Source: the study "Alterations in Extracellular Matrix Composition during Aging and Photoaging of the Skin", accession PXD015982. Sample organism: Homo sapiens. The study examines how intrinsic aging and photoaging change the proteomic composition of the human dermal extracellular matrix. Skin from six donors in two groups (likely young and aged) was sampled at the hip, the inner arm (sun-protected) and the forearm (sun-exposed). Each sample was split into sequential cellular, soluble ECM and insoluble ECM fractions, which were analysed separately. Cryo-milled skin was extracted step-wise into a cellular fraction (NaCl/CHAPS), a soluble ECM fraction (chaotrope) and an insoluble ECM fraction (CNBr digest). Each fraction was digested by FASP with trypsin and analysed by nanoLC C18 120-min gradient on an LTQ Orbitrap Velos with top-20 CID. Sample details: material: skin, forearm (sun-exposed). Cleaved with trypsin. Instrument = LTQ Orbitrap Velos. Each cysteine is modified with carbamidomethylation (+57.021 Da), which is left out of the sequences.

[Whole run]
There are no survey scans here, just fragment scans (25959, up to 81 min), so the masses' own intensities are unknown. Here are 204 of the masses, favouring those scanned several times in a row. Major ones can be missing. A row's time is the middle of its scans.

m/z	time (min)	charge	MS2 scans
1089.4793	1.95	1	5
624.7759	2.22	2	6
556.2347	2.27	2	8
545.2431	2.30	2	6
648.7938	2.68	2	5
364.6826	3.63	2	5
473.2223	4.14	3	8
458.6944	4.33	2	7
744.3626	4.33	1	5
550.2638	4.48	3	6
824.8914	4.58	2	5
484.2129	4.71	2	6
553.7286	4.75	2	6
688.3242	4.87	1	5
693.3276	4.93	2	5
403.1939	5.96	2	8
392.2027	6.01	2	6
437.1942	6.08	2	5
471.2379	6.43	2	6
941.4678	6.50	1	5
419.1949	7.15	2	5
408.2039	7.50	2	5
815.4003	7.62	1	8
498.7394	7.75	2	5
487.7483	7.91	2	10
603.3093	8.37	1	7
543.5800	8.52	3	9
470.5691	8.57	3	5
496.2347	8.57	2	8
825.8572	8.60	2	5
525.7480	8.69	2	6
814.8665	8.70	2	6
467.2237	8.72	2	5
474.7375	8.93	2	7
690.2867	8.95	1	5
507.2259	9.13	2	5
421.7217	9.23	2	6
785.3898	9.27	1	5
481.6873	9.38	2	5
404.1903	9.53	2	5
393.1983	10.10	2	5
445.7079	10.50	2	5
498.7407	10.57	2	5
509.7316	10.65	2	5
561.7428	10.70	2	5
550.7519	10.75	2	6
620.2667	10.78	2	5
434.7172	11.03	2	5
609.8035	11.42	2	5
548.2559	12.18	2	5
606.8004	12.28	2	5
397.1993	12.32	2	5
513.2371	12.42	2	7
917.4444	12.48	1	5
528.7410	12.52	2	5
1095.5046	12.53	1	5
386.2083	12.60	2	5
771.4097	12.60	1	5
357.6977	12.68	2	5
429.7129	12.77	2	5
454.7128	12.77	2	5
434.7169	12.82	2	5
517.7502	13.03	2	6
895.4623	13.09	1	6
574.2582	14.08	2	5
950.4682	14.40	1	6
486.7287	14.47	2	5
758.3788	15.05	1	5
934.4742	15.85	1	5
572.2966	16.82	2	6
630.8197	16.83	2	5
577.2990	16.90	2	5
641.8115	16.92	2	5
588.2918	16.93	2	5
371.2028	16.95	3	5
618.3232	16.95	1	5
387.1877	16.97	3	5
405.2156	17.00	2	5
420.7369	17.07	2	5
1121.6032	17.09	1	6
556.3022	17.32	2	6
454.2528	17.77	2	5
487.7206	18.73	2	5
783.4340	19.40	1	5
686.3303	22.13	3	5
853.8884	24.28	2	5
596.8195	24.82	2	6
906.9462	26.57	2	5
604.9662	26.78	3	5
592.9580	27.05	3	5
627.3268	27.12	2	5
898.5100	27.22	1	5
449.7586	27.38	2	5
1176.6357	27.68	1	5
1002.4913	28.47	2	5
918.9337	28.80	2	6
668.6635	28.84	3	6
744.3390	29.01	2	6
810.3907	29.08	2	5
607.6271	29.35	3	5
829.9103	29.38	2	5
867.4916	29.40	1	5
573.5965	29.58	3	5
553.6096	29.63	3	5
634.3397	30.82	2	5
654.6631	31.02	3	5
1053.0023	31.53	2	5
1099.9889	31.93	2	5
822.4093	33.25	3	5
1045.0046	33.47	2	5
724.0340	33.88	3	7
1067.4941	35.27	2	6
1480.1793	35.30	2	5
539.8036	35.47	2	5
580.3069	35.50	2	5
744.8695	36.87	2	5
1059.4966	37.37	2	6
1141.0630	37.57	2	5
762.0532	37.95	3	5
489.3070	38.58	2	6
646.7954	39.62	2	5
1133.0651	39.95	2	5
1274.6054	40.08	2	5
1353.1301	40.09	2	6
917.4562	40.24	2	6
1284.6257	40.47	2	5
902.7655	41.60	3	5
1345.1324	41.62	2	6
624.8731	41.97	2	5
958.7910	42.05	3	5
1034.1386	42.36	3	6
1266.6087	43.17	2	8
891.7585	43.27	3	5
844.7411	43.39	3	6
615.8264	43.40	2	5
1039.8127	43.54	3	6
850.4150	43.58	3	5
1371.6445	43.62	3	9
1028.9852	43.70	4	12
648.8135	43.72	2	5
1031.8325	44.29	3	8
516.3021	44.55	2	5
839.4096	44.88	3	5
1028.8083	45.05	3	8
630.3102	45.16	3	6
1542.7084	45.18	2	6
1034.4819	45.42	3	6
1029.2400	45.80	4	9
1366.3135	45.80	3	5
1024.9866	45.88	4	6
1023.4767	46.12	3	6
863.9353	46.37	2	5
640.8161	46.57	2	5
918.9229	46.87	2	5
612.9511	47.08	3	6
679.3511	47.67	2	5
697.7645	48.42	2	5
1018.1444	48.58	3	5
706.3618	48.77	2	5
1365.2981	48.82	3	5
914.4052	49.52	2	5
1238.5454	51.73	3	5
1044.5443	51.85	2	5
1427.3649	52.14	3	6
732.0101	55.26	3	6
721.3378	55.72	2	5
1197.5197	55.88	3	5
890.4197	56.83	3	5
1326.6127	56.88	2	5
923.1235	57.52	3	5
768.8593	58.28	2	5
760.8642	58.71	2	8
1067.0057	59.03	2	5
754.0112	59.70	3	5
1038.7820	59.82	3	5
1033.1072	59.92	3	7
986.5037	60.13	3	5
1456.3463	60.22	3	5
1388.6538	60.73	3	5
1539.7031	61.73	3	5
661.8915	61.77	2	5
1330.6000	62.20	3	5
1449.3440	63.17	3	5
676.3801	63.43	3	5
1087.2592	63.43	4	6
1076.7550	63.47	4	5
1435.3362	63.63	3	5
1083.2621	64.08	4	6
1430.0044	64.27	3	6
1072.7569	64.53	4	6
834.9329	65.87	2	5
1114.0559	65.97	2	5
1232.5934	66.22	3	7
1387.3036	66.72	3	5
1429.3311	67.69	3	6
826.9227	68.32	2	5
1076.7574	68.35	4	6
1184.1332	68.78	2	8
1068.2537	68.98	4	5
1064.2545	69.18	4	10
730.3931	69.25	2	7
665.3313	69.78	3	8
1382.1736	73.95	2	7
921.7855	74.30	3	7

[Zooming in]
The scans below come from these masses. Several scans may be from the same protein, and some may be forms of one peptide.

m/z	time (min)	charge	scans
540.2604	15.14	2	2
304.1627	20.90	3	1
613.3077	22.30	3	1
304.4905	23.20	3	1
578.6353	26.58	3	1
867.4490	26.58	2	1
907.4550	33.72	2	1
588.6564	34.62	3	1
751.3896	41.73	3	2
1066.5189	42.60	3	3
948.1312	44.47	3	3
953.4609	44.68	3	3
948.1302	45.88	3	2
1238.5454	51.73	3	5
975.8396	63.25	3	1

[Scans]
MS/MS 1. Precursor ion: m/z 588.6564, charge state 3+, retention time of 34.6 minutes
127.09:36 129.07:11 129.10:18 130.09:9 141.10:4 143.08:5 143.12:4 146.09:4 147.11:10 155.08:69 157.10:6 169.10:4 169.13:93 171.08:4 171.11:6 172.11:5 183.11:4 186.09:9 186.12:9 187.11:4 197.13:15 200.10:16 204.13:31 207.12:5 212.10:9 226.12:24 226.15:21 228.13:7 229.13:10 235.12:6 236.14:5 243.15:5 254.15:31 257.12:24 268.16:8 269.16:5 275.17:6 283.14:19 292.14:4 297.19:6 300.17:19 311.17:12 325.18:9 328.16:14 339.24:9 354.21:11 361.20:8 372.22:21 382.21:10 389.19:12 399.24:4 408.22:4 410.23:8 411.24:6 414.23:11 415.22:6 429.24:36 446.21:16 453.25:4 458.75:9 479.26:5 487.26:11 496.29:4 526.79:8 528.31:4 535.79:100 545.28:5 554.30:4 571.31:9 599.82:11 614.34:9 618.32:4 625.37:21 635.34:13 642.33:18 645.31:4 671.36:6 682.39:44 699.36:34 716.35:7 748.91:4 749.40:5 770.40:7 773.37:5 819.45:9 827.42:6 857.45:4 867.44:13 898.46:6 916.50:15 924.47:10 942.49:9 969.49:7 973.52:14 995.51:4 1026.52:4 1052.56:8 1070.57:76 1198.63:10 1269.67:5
Proposed sequence: IGPVGAAGAPGPHGPVGPAGK [99%]
Protein: Collagen alpha-2(I) chain (COL1A2, P08123)
Labelled peaks: 535.79 is y(12)^2+ | 1070.57 is y(12) | 682.39 is y(8) | 429.24 is y(5) | 699.36 is y(17)^2+ | 204.13 is y(2) | 254.15 is int. GPV | 257.12 is int. GAAG | 226.12 is int. GAP | 372.22 is y(4) | 625.37 is y(7) | 283.14 is int. GAPG | 129.10 is y(1)-18 | 200.10 is int. GAA | 446.21 is int. PGPHG | 916.50 is y(10) | 973.52 is y(11) | 635.34 is y(15)^2+ | 389.19 is int. PGPH | 311.17 is int. GPVG | 599.82 is y(14)^2+ | 354.21 is y(4)-18 | 487.26 is y(11)^2+ | 147.11 is y(1) | 1198.63 is y(14) | 571.31 is y(13)^2+ | 130.09 is y(1)-17 | 186.12 is y(2)-18 | 458.75 is y(10)^2+ | 325.18 is int. PVGA | 819.45 is y(9) | 268.16 is b(3) | 410.23 is y(9)^2+ | 228.13 is int. VGA | 171.11 is b(2) | 275.17 is y(3) | 1269.67 is y(15) | 545.28 is int. PHGPVG | 479.26 is int. PVGPAG | 749.40 is y(18)^2+ isotope | 748.91 is y(18)^2+ | 453.25 is int. PVGAAG | 292.14 is int. GPH | 528.31 is y(6) | 187.11 is y(2)-17 | 143.12 is a(2)

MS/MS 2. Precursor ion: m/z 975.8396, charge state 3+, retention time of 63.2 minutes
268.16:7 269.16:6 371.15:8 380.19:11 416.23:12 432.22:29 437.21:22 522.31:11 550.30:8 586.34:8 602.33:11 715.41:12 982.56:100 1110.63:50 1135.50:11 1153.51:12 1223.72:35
Proposed sequence: GPSGEAGTAGPP[+15.9949]GTPGPQGLLGAPGILGLP[+15.9949]GSR [35%] / something unlisted [65%]
Protein: Collagen alpha-2(I) chain (COL1A2, P08123), if the peptide is right
Labelled peaks: 982.56 is y(10) | 1110.63 is y(12) | 1223.72 is y(13) | 432.22 is y(4) | 437.21 is int. PGPQG | 715.41 is y(7) | 1153.51 is b(14) | 602.33 is y(6) | 1135.50 is b(14)-18 | 380.19 is int. PGPQ | 371.15 is int. PSGE | 550.30 is int. PGPQGL | 268.16 is int. PGI

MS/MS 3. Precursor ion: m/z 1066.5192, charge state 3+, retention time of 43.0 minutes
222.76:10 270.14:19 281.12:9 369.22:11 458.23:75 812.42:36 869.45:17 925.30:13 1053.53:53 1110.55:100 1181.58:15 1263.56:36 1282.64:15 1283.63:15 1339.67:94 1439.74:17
Proposed sequence: GPSGPP[+15.9949]GPDGNKGEP[+15.9949]GVVGAVGTAGPSGPSGLPGER [35%] / something unlisted [65%]
Protein: Collagen alpha-2(I) chain (COL1A2, P08123), if the peptide is right
Labelled peaks: 1110.55 is y(12) | 1339.67 is y(15) | 458.23 is y(4) | 1053.53 is y(11) | 812.42 is y(8) | 1263.56 is b(14) | 270.14 is int. P[+15.9949]GV | 869.45 is y(9) | 1282.64 is y(14) | 1181.58 is y(13) | 281.12 is b(4)-18

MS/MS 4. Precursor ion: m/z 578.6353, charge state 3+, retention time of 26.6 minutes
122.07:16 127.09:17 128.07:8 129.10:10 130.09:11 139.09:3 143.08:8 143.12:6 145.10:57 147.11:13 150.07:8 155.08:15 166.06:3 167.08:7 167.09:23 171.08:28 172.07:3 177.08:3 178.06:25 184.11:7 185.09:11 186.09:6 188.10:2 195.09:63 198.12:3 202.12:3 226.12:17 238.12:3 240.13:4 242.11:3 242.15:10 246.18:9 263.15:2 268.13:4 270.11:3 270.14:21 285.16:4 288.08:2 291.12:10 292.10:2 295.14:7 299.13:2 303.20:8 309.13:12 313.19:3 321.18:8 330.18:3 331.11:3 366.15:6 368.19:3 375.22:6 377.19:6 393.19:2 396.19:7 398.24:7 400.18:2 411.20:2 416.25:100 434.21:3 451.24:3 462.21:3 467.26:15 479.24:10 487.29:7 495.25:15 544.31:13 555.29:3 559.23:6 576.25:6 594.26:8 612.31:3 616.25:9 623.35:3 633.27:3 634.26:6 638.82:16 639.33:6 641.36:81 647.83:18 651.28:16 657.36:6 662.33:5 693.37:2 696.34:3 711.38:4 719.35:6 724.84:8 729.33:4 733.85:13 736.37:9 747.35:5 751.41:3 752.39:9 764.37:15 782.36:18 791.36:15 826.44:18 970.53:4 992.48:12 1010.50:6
Proposed sequence: no confident match

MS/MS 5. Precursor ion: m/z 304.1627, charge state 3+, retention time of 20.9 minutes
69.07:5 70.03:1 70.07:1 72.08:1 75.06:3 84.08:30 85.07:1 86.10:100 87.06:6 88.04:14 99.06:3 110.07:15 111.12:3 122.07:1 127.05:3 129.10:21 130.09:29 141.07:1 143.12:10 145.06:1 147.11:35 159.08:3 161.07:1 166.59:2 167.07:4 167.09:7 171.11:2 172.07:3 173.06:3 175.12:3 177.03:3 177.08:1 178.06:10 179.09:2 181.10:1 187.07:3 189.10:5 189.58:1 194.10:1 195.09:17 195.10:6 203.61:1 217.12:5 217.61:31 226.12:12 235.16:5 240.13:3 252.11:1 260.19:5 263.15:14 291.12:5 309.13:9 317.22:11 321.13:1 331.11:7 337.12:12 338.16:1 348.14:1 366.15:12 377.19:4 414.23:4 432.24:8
Proposed sequence: GHNGLDGLK [99%]
Protein: Collagen alpha-2(I) chain (COL1A2, P08123)
Labelled peaks: 86.10 is immonium L/I | 147.11 is y(1) | 84.08 is immonium K-17 | 130.09 is y(1)-17 | 129.10 is y(1)-18 | 195.09 is b(2) | 110.07 is immonium H | 88.04 is immonium D | 366.15 is b(4) | 317.22 is y(3) | 143.12 is int. GL-28 | 309.13 is b(3) | 432.24 is y(4) | 167.09 is a(2) | 87.06 is immonium N | 260.19 is y(2) | 291.12 is b(3)-18 | 414.23 is y(4)-18 | 172.07 is int. NG | 173.06 is int. DG | 171.11 is int. GL | 348.14 is b(4)-18 | 177.08 is b(2)-18 | 145.06 is int. DG-28 | 252.11 is int. HN | 338.16 is a(4)

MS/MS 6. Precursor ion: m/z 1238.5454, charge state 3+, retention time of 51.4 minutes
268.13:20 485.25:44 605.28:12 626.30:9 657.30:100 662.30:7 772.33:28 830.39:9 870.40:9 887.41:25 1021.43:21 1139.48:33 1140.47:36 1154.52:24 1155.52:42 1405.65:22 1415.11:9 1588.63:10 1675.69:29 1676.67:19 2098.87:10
Proposed sequence: GPQGHQGPAGPP[+15.9949]GPPGP[+15.9949]PGP[+15.9949]PGVSGGGYDFGYDGDFYR [10%] / GPQGHQGPAGP[+15.9949]PGPPGPP[+15.9949]GP[+15.9949]PGVSGGGYDFGYDGDFYR [10%] / GPQGHQGPAGP[+15.9949]PGPPGP[+15.9949]PGPP[+15.9949]GVSGGGYDFGYDGDFYR [10%] / something unlisted [70%]
Protein: Collagen alpha-2(I) chain (COL1A2, P08123), if the peptide is right
Labelled peaks, taking the likeliest candidate: 657.30 is y(5) | 485.25 is y(3) | 1139.48 is y(9) | 772.33 is y(6) | 887.41 is b(10) | 1154.52 is b(13) | 1405.65 is b(16) | 1021.43 is y(19)^2+ | 268.13 is int. GPP[+15.9949] | 605.28 is b(6) | 2098.87 is y(20) | 1588.63 is y(14) | 830.39 is b(9) | 626.30 is b(14)^2+ | 870.40 is b(10)-17 | 662.30 is b(7)

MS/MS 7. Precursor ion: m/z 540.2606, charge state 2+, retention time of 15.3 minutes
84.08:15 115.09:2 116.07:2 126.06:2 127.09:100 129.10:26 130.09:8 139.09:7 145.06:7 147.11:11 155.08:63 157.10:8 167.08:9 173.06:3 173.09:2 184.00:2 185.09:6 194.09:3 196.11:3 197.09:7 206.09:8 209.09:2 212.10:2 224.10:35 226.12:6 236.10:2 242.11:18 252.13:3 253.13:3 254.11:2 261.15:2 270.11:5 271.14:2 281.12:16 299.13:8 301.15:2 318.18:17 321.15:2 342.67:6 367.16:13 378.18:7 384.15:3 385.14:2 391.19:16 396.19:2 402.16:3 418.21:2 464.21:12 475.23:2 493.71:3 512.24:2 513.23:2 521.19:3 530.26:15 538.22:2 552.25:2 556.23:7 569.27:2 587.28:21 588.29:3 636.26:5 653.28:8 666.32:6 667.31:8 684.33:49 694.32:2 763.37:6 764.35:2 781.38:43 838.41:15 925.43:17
Proposed sequence: GPSGPPGPDGNK [99%]
Protein: Collagen alpha-2(I) chain (COL1A2, P08123)
Labelled peaks: 127.09 is a(2) | 155.08 is b(2) | 684.33 is y(7) | 781.38 is y(8) | 224.10 is b(3)-18 | 129.10 is y(1)-18 | 587.28 is y(6) | 242.11 is b(3) | 318.18 is y(3) | 925.43 is y(10) | 391.19 is y(8)^2+ | 281.12 is b(4)-18 | 838.41 is y(9) | 84.08 is immonium K-17 | 530.26 is y(5) | 367.16 is int. PGPD | 464.21 is int. PPGPD | 147.11 is y(1) | 167.08 is int. PS-18 | 130.09 is y(1)-17 | 299.13 is b(4) | 667.31 is y(7)-17 | 157.10 is int. PS-28 | 145.06 is int. SG | 378.18 is b(5)-18 | 185.09 is int. PS | 763.37 is y(8)-18 | 666.32 is y(7)-18 | 342.67 is y(7)^2+ | 270.11 is int. GPD | 173.06 is int. DG | 384.15 is int. PDGN | 252.13 is int. GPP | 475.23 is b(6)-18 | 513.23 is y(5)-17 | 569.27 is y(6)-18 | 301.15 is y(3)-17 | 764.35 is y(8)-17 | 512.24 is y(5)-18 | 261.15 is y(2) | 538.22 is int. PGPDGN | 396.19 is b(5)

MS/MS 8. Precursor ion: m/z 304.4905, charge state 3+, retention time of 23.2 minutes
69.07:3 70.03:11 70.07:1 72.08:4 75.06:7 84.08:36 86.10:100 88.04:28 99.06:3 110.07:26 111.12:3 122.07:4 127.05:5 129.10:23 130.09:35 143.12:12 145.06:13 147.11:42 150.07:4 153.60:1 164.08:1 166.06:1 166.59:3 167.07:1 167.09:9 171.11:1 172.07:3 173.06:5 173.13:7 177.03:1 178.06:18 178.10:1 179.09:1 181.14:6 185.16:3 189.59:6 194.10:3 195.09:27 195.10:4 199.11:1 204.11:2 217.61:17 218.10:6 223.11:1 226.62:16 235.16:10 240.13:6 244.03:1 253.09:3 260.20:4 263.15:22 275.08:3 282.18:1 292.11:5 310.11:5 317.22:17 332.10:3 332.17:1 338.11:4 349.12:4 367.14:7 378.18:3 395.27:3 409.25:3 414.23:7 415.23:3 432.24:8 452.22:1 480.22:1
Relative to scan 5, this peptide measures about 0.98 Da heavier. Recurring here: that scan's b(2), y(1), y(2), y(3) and y(4). Moved by the same mass: that scan's b(3) to 310.11, b(4) to 367.14.
Proposed sequence: GHN[+0.9840]GLDGLK [99%]
Protein: Collagen alpha-2(I) chain (COL1A2, P08123)
Labelled peaks: 86.10 is immonium L/I | 147.11 is y(1) | 84.08 is immonium K-17 | 130.09 is y(1)-17 | 88.04 is immonium D | 195.09 is b(2) | 110.07 is immonium H | 129.10 is y(1)-18 | 317.22 is y(3) | 145.06 is int. N[+0.9840]G-28 | 143.12 is int. GL-28 | 167.09 is a(2) | 432.24 is y(4) | 367.14 is b(4) | 414.23 is y(4)-18 | 310.11 is b(3) | 173.06 is int. N[+0.9840]G | 292.11 is b(3)-18 | 349.12 is b(4)-18 | 260.20 is y(2) | 253.09 is int. HN[+0.9840] | 480.22 is b(5) | 171.11 is int. GL | 452.22 is a(5)

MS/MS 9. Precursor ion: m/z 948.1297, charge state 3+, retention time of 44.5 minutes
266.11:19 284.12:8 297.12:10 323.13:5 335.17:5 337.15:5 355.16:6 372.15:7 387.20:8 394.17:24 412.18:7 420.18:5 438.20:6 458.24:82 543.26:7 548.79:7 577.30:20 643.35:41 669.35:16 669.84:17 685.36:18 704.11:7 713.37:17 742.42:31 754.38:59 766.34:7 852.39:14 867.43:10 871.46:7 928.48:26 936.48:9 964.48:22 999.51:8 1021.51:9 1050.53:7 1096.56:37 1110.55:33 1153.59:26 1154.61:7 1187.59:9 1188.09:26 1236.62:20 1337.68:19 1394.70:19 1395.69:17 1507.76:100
Proposed sequence: GEQGPPGPP[+15.9949]GFQGLP[+15.9949]GPSGPAGEVGKPGER [35%] / something unlisted [65%]
Protein: Collagen alpha-2(I) chain (COL1A2, P08123), if the peptide is right
Labelled peaks: 1507.76 is y(16) | 458.24 is y(4) | 754.38 is y(16)^2+ | 643.35 is y(6) | 1096.56 is y(11) | 1110.55 is y(23)^2+ | 742.42 is y(7) | 928.48 is y(9) | 1153.59 is y(12) | 577.30 is y(12)^2+ | 1394.70 is y(15) | 266.11 is int. PGE-18 | 1337.68 is y(14) | 669.84 is y(14)^2+ isotope | 669.35 is y(14)^2+ | 297.12 is b(3)-18 | 1187.59 is y(25)^2+ | 284.12 is int. PGE | 999.51 is y(10) | 871.46 is y(8) | 543.26 is int. PP[+15.9949]GFQ | 412.18 is int. EQGP | 372.15 is b(4) | 548.79 is y(11)^2+ | 355.16 is int. P[+15.9949]GPS

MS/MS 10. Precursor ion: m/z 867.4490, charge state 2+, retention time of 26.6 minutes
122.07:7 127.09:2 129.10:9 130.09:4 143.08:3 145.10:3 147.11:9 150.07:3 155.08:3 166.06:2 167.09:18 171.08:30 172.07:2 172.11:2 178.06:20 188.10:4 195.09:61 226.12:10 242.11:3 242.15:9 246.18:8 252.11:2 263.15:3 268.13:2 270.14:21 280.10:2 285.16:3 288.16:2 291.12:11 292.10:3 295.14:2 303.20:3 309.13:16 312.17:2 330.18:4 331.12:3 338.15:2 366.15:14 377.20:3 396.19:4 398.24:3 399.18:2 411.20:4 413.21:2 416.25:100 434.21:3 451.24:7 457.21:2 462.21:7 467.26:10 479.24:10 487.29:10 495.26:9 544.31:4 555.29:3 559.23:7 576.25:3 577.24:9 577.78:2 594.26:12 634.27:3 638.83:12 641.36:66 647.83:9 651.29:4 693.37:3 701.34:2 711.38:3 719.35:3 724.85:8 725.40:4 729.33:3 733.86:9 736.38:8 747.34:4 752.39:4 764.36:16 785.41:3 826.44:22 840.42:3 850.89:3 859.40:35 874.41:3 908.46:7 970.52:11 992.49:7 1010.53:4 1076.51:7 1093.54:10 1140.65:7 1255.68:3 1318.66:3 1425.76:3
Proposed sequence: unidentified

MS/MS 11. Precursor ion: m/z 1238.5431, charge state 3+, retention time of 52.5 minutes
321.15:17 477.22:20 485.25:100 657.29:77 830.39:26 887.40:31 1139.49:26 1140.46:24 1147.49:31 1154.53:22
Proposed sequence: GPQGHQGPAGPP[+15.9949]GP[+15.9949]P[+15.9949]GPPGPPGVSGGGYDFGYDGDFYR [10%] / GPQGHQGPAGP[+15.9949]PGPP[+15.9949]GPP[+15.9949]GPPGVSGGGYDFGYDGDFYR [10%] / GPQGHQGPAGP[+15.9949]PGPP[+15.9949]GPPGPP[+15.9949]GVSGGGYDFGYDGDFYR [10%] / something unlisted [70%]
Protein: Collagen alpha-2(I) chain (COL1A2, P08123), if the peptide is right
Labelled peaks, taking the likeliest candidate: 485.25 is y(3) | 657.29 is y(5) | 887.40 is b(10) | 830.39 is b(9) | 1139.49 is y(9) | 1154.53 is b(13) | 477.22 is b(5) | 321.15 is y(2)-17

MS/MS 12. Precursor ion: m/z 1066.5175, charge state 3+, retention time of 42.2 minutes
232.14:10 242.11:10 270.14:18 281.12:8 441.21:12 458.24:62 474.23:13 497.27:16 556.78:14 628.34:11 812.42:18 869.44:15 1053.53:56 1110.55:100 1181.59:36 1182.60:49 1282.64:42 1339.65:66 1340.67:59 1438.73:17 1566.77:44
Proposed sequence: GPSGPP[+15.9949]GPDGNKGEP[+15.9949]GVVGAVGTAGPSGPSGLPGER [30%] / something unlisted [70%]
Protein: Collagen alpha-2(I) chain (COL1A2, P08123), if the peptide is right
Labelled peaks: 1110.55 is y(12) | 1339.65 is y(15) | 458.24 is y(4) | 1053.53 is y(11) | 1182.60 is y(13) isotope | 1566.77 is y(18) | 1282.64 is y(14) | 1181.59 is y(13) | 812.42 is y(8) | 270.14 is int. P[+15.9949]GV | 1438.73 is y(16) | 497.27 is int. P[+15.9949]GVVGA | 869.44 is y(9) | 441.21 is y(4)-17 | 628.34 is y(6) | 242.11 is b(3) | 281.12 is b(4)-18

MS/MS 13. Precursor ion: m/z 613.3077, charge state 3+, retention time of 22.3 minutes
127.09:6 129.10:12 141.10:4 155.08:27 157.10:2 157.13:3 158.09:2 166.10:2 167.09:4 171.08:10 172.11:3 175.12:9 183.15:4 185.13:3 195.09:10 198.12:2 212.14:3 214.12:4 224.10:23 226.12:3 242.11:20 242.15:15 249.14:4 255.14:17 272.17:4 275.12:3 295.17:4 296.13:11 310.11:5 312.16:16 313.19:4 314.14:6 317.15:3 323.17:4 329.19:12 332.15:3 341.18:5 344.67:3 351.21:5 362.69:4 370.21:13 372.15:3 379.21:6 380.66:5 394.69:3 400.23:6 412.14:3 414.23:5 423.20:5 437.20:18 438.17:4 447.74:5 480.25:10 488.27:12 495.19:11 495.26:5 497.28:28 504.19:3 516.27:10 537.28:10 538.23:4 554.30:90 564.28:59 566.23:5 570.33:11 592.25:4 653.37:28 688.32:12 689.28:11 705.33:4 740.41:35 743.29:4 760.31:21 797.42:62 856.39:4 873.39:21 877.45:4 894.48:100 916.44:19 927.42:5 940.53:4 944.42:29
Proposed sequence: IAGHHGDQGAPGSVGPAGPR [99%]
Protein: Collagen alpha-2(I) chain (COL1A2, P08123)
Labelled peaks: 894.48 is y(10) | 554.30 is y(6) | 797.42 is y(9) | 740.41 is y(8) | 944.42 is b(10) | 497.28 is y(5) | 653.37 is y(7) | 155.08 is int. PG | 224.10 is int. PGS-18 | 873.39 is b(9) | 242.11 is int. PGS | 916.44 is a(10) | 437.20 is b(9)^2+ | 255.14 is y(2)-17 | 312.16 is y(3)-17 | 242.15 is b(3) | 688.32 is b(7) | 329.19 is y(3) | 488.27 is a(5) | 129.10 is int. VG-28 | 480.25 is y(5)-17 | 516.27 is b(5) | 537.28 is y(6)-17 | 195.09 is int. GH | 175.12 is y(1) | 400.23 is y(4) | 127.09 is int. PG-28 | 379.21 is b(4) | 341.18 is int. PGSV | 447.74 is y(10)^2+ | 310.11 is int. HGD | 351.21 is a(4) | 877.45 is y(10)-17 | 323.17 is int. PAGP | 249.14 is y(5)^2+ | 272.17 is y(2) | 438.17 is int. HGDQ | 167.09 is int. GH-28 | 157.13 is a(2) | 185.13 is b(2) | 226.12 is int. GAP | 372.15 is int. DQGA | 344.67 is b(7)^2+ | 157.10 is int. VG | 158.09 is y(1)-17

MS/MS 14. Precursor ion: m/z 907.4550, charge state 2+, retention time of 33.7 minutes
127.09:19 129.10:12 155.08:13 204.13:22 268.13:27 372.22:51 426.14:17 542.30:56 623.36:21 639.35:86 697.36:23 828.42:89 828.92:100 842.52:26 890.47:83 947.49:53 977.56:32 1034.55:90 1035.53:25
Proposed sequence: TGPP[+15.9949]GPSGISGPPGPP[+15.9949]GPAGK [30%] / something unlisted [70%]
Protein: Collagen alpha-2(I) chain (COL1A2, P08123), if the peptide is right
Labelled peaks: 1034.55 is y(12) | 828.42 is y(19)^2+ | 639.35 is y(7) | 890.47 is y(10) | 542.30 is y(6) | 947.49 is y(11) | 372.22 is y(4) | 268.13 is int. GPP[+15.9949] | 204.13 is y(2) | 127.09 is int. GP-28 | 155.08 is int. GP | 129.10 is y(1)-18

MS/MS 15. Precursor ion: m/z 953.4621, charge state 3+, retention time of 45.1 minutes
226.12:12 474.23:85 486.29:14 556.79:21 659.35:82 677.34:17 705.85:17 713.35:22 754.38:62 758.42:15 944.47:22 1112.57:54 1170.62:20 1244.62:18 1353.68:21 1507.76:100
Proposed sequence: GEQGPP[+15.9949]GPP[+15.9949]GFQGLPGPSGPAGEVGKP[+15.9949]GER [30%] / something unlisted [70%]
Protein: Collagen alpha-2(I) chain (COL1A2, P08123), if the peptide is right
Labelled peaks: 1507.76 is y(16) | 474.23 is y(4) | 659.35 is y(6) | 754.38 is y(16)^2+ | 1112.57 is y(11) | 944.47 is y(9) | 1353.68 is y(14) | 556.79 is y(11)^2+ | 677.34 is y(14)^2+ | 705.85 is y(15)^2+ | 758.42 is y(7) | 226.12 is int. GPA

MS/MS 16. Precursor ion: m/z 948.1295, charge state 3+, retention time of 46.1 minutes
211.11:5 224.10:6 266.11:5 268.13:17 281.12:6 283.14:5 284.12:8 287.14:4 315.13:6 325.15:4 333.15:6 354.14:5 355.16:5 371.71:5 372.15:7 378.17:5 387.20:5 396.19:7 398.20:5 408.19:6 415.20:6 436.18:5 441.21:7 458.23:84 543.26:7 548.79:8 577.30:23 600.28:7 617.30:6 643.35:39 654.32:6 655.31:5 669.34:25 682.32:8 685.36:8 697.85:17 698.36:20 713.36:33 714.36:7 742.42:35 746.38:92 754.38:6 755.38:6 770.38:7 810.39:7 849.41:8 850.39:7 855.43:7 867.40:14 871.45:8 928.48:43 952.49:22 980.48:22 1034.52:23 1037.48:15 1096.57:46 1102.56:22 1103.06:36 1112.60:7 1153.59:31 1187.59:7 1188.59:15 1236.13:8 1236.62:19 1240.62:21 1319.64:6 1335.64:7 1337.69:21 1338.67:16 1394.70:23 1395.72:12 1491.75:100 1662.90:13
Proposed sequence: GEQGPP[+15.9949]GPP[+15.9949]GFQGLPGPSGPAGEVGKPGER [70%] / something unlisted [30%]
Protein: Collagen alpha-2(I) chain (COL1A2, P08123), if the peptide is right
Labelled peaks: 1491.75 is y(16) | 746.38 is y(16)^2+ | 458.23 is y(4) | 1096.57 is y(11) | 928.48 is y(9) | 643.35 is y(6) | 1103.06 is y(23)^2+ isotope | 742.42 is y(7) | 1153.59 is y(12) | 669.34 is y(14)^2+ | 577.30 is y(12)^2+ | 1394.70 is y(15) | 1102.56 is y(23)^2+ | 1337.69 is y(14) | 1240.62 is y(13) | 698.36 is y(15)^2+ isotope | 697.85 is y(15)^2+ | 268.13 is int. GPP[+15.9949] | 284.12 is int. PGE | 548.79 is y(11)^2+ | 871.45 is y(8) | 441.21 is y(4)-17 | 1187.59 is y(25)^2+ | 543.26 is int. PP[+15.9949]GFQ | 396.19 is int. QGPP[+15.9949] | 372.15 is b(4) | 1319.64 is y(28)-18^2+ | 315.13 is b(3) | 333.15 is int. GFQ | 415.20 is int. PP[+15.9949]GF | 211.11 is int. PP[+15.9949] | 371.71 is y(7)^2+ | 355.16 is int. PAGE | 266.11 is int. PGE-18 | 283.14 is int. QGP | 354.14 is b(4)-18 | 325.15 is int. GPP[+15.9949]G

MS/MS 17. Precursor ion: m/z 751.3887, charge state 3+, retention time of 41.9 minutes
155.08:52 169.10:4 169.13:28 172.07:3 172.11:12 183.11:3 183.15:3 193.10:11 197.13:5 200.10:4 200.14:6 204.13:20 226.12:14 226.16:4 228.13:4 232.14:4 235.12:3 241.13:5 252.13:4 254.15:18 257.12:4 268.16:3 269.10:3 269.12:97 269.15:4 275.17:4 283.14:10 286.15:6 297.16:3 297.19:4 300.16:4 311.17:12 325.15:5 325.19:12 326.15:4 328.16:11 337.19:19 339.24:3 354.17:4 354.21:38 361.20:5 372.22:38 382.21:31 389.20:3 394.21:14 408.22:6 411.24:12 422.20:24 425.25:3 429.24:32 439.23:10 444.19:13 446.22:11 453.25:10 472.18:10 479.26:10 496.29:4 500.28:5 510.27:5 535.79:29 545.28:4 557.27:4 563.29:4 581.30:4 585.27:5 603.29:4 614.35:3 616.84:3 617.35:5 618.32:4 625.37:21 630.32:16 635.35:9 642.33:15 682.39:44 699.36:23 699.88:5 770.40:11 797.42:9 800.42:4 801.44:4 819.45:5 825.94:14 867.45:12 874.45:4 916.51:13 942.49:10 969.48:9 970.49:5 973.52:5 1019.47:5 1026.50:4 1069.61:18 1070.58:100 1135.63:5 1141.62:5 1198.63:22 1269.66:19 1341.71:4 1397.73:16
Relative to scan 1, the neutral mass is about 488.20 Da heavier. Shared peaks include that scan's y(10), y(11), y(12), y(12)^2+, y(14), y(15), y(15)^2+ and y(17)^2+.
Proposed sequence: GYPGNIGPVGAAGAPGPHGPVGPAGK [99%]
Protein: Collagen alpha-2(I) chain (COL1A2, P08123)
Labelled peaks: 1070.58 is y(12) | 269.12 is int. PGN | 682.39 is y(8) | 354.21 is y(4)-18 | 372.22 is y(4) | 429.24 is y(5) | 382.21 is int. PGNI | 535.79 is y(12)^2+ | 699.36 is y(17)^2+ | 1198.63 is y(14) | 625.37 is y(7) | 204.13 is y(2) | 1269.66 is y(15) | 254.15 is int. GPV | 1397.73 is y(17) | 825.94 is y(20)^2+ | 226.12 is int. GAP | 916.51 is y(10) | 325.19 is int. PVGA | 311.17 is int. GPVG | 193.10 is a(2) | 446.22 is int. PGPHG | 453.25 is int. PVGAAG | 479.26 is int. PVGPAG | 472.18 is b(5)-17 | 283.14 is int. GAPG | 439.23 is int. PGNIG | 797.42 is y(19)^2+ | 635.35 is y(15)^2+ | 973.52 is y(11) | 585.27 is b(6)-17 | 819.45 is y(9) | 1141.62 is y(13) | 257.12 is int. GAAG | 275.17 is y(3) | 200.10 is int. GAA | 545.28 is int. PHGPVG | 252.13 is int. PGP | 228.13 is int. VGA | 268.16 is int. IGP | 297.16 is int. AGAP

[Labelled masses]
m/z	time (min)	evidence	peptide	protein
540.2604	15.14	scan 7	GPSGPPGPDGNK	COL1A2
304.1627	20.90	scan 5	GHNGLDGLK	COL1A2
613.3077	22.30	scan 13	IAGHHGDQGAPGSVGPAGPR	COL1A2
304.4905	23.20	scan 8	GHN[+0.9840]GLDGLK	COL1A2
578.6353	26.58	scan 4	unknown	-
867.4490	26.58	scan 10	unknown	-
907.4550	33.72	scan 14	TGPP[+15.9949]GPSGISGPPGPP[+15.9949]GPAGK (only a guess)	COL1A2, if the peptide is right
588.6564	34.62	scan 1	IGPVGAAGAPGPHGPVGPAGK	COL1A2
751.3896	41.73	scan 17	GYPGNIGPVGAAGAPGPHGPVGPAGK	COL1A2
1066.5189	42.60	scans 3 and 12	GPSGPP[+15.9949]GPDGNKGEP[+15.9949]GVVGAVGTAGPSGPSGLPGER (only a guess)	COL1A2, if the peptide is right
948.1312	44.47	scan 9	GEQGPPGPP[+15.9949]GFQGLP[+15.9949]GPSGPAGEVGKPGER (only a guess)	COL1A2, if the peptide is right
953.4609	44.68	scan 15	GEQGPP[+15.9949]GPP[+15.9949]GFQGLPGPSGPAGEVGKP[+15.9949]GER (only a guess)	COL1A2, if the peptide is right
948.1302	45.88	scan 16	GEQGPP[+15.9949]GPP[+15.9949]GFQGLPGPSGPAGEVGKPGER (uncertain)	COL1A2, if the peptide is right
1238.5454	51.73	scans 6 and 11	GPQGHQGPAGPP[+15.9949]GPPGP[+15.9949]PGP[+15.9949]PGVSGGGYDFGYDGDFYR (only a guess)	COL1A2, if the peptide is right
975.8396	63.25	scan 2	GPSGEAGTAGPP[+15.9949]GTPGPQGLLGAPGILGLP[+15.9949]GSR (only a guess)	COL1A2, if the peptide is right

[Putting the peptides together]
- Scans 1, 5, 7, 8, 13 and 17: 5 peptides of Collagen alpha-2(I) chain (COL1A2, P08123). These scans cover residues 181-189, 610-621, 949-974 and 1034-1053 of its 1366 residues. Scans 2, 3, 6, 9, 11, 12, 14, 15 and 16 may belong here too.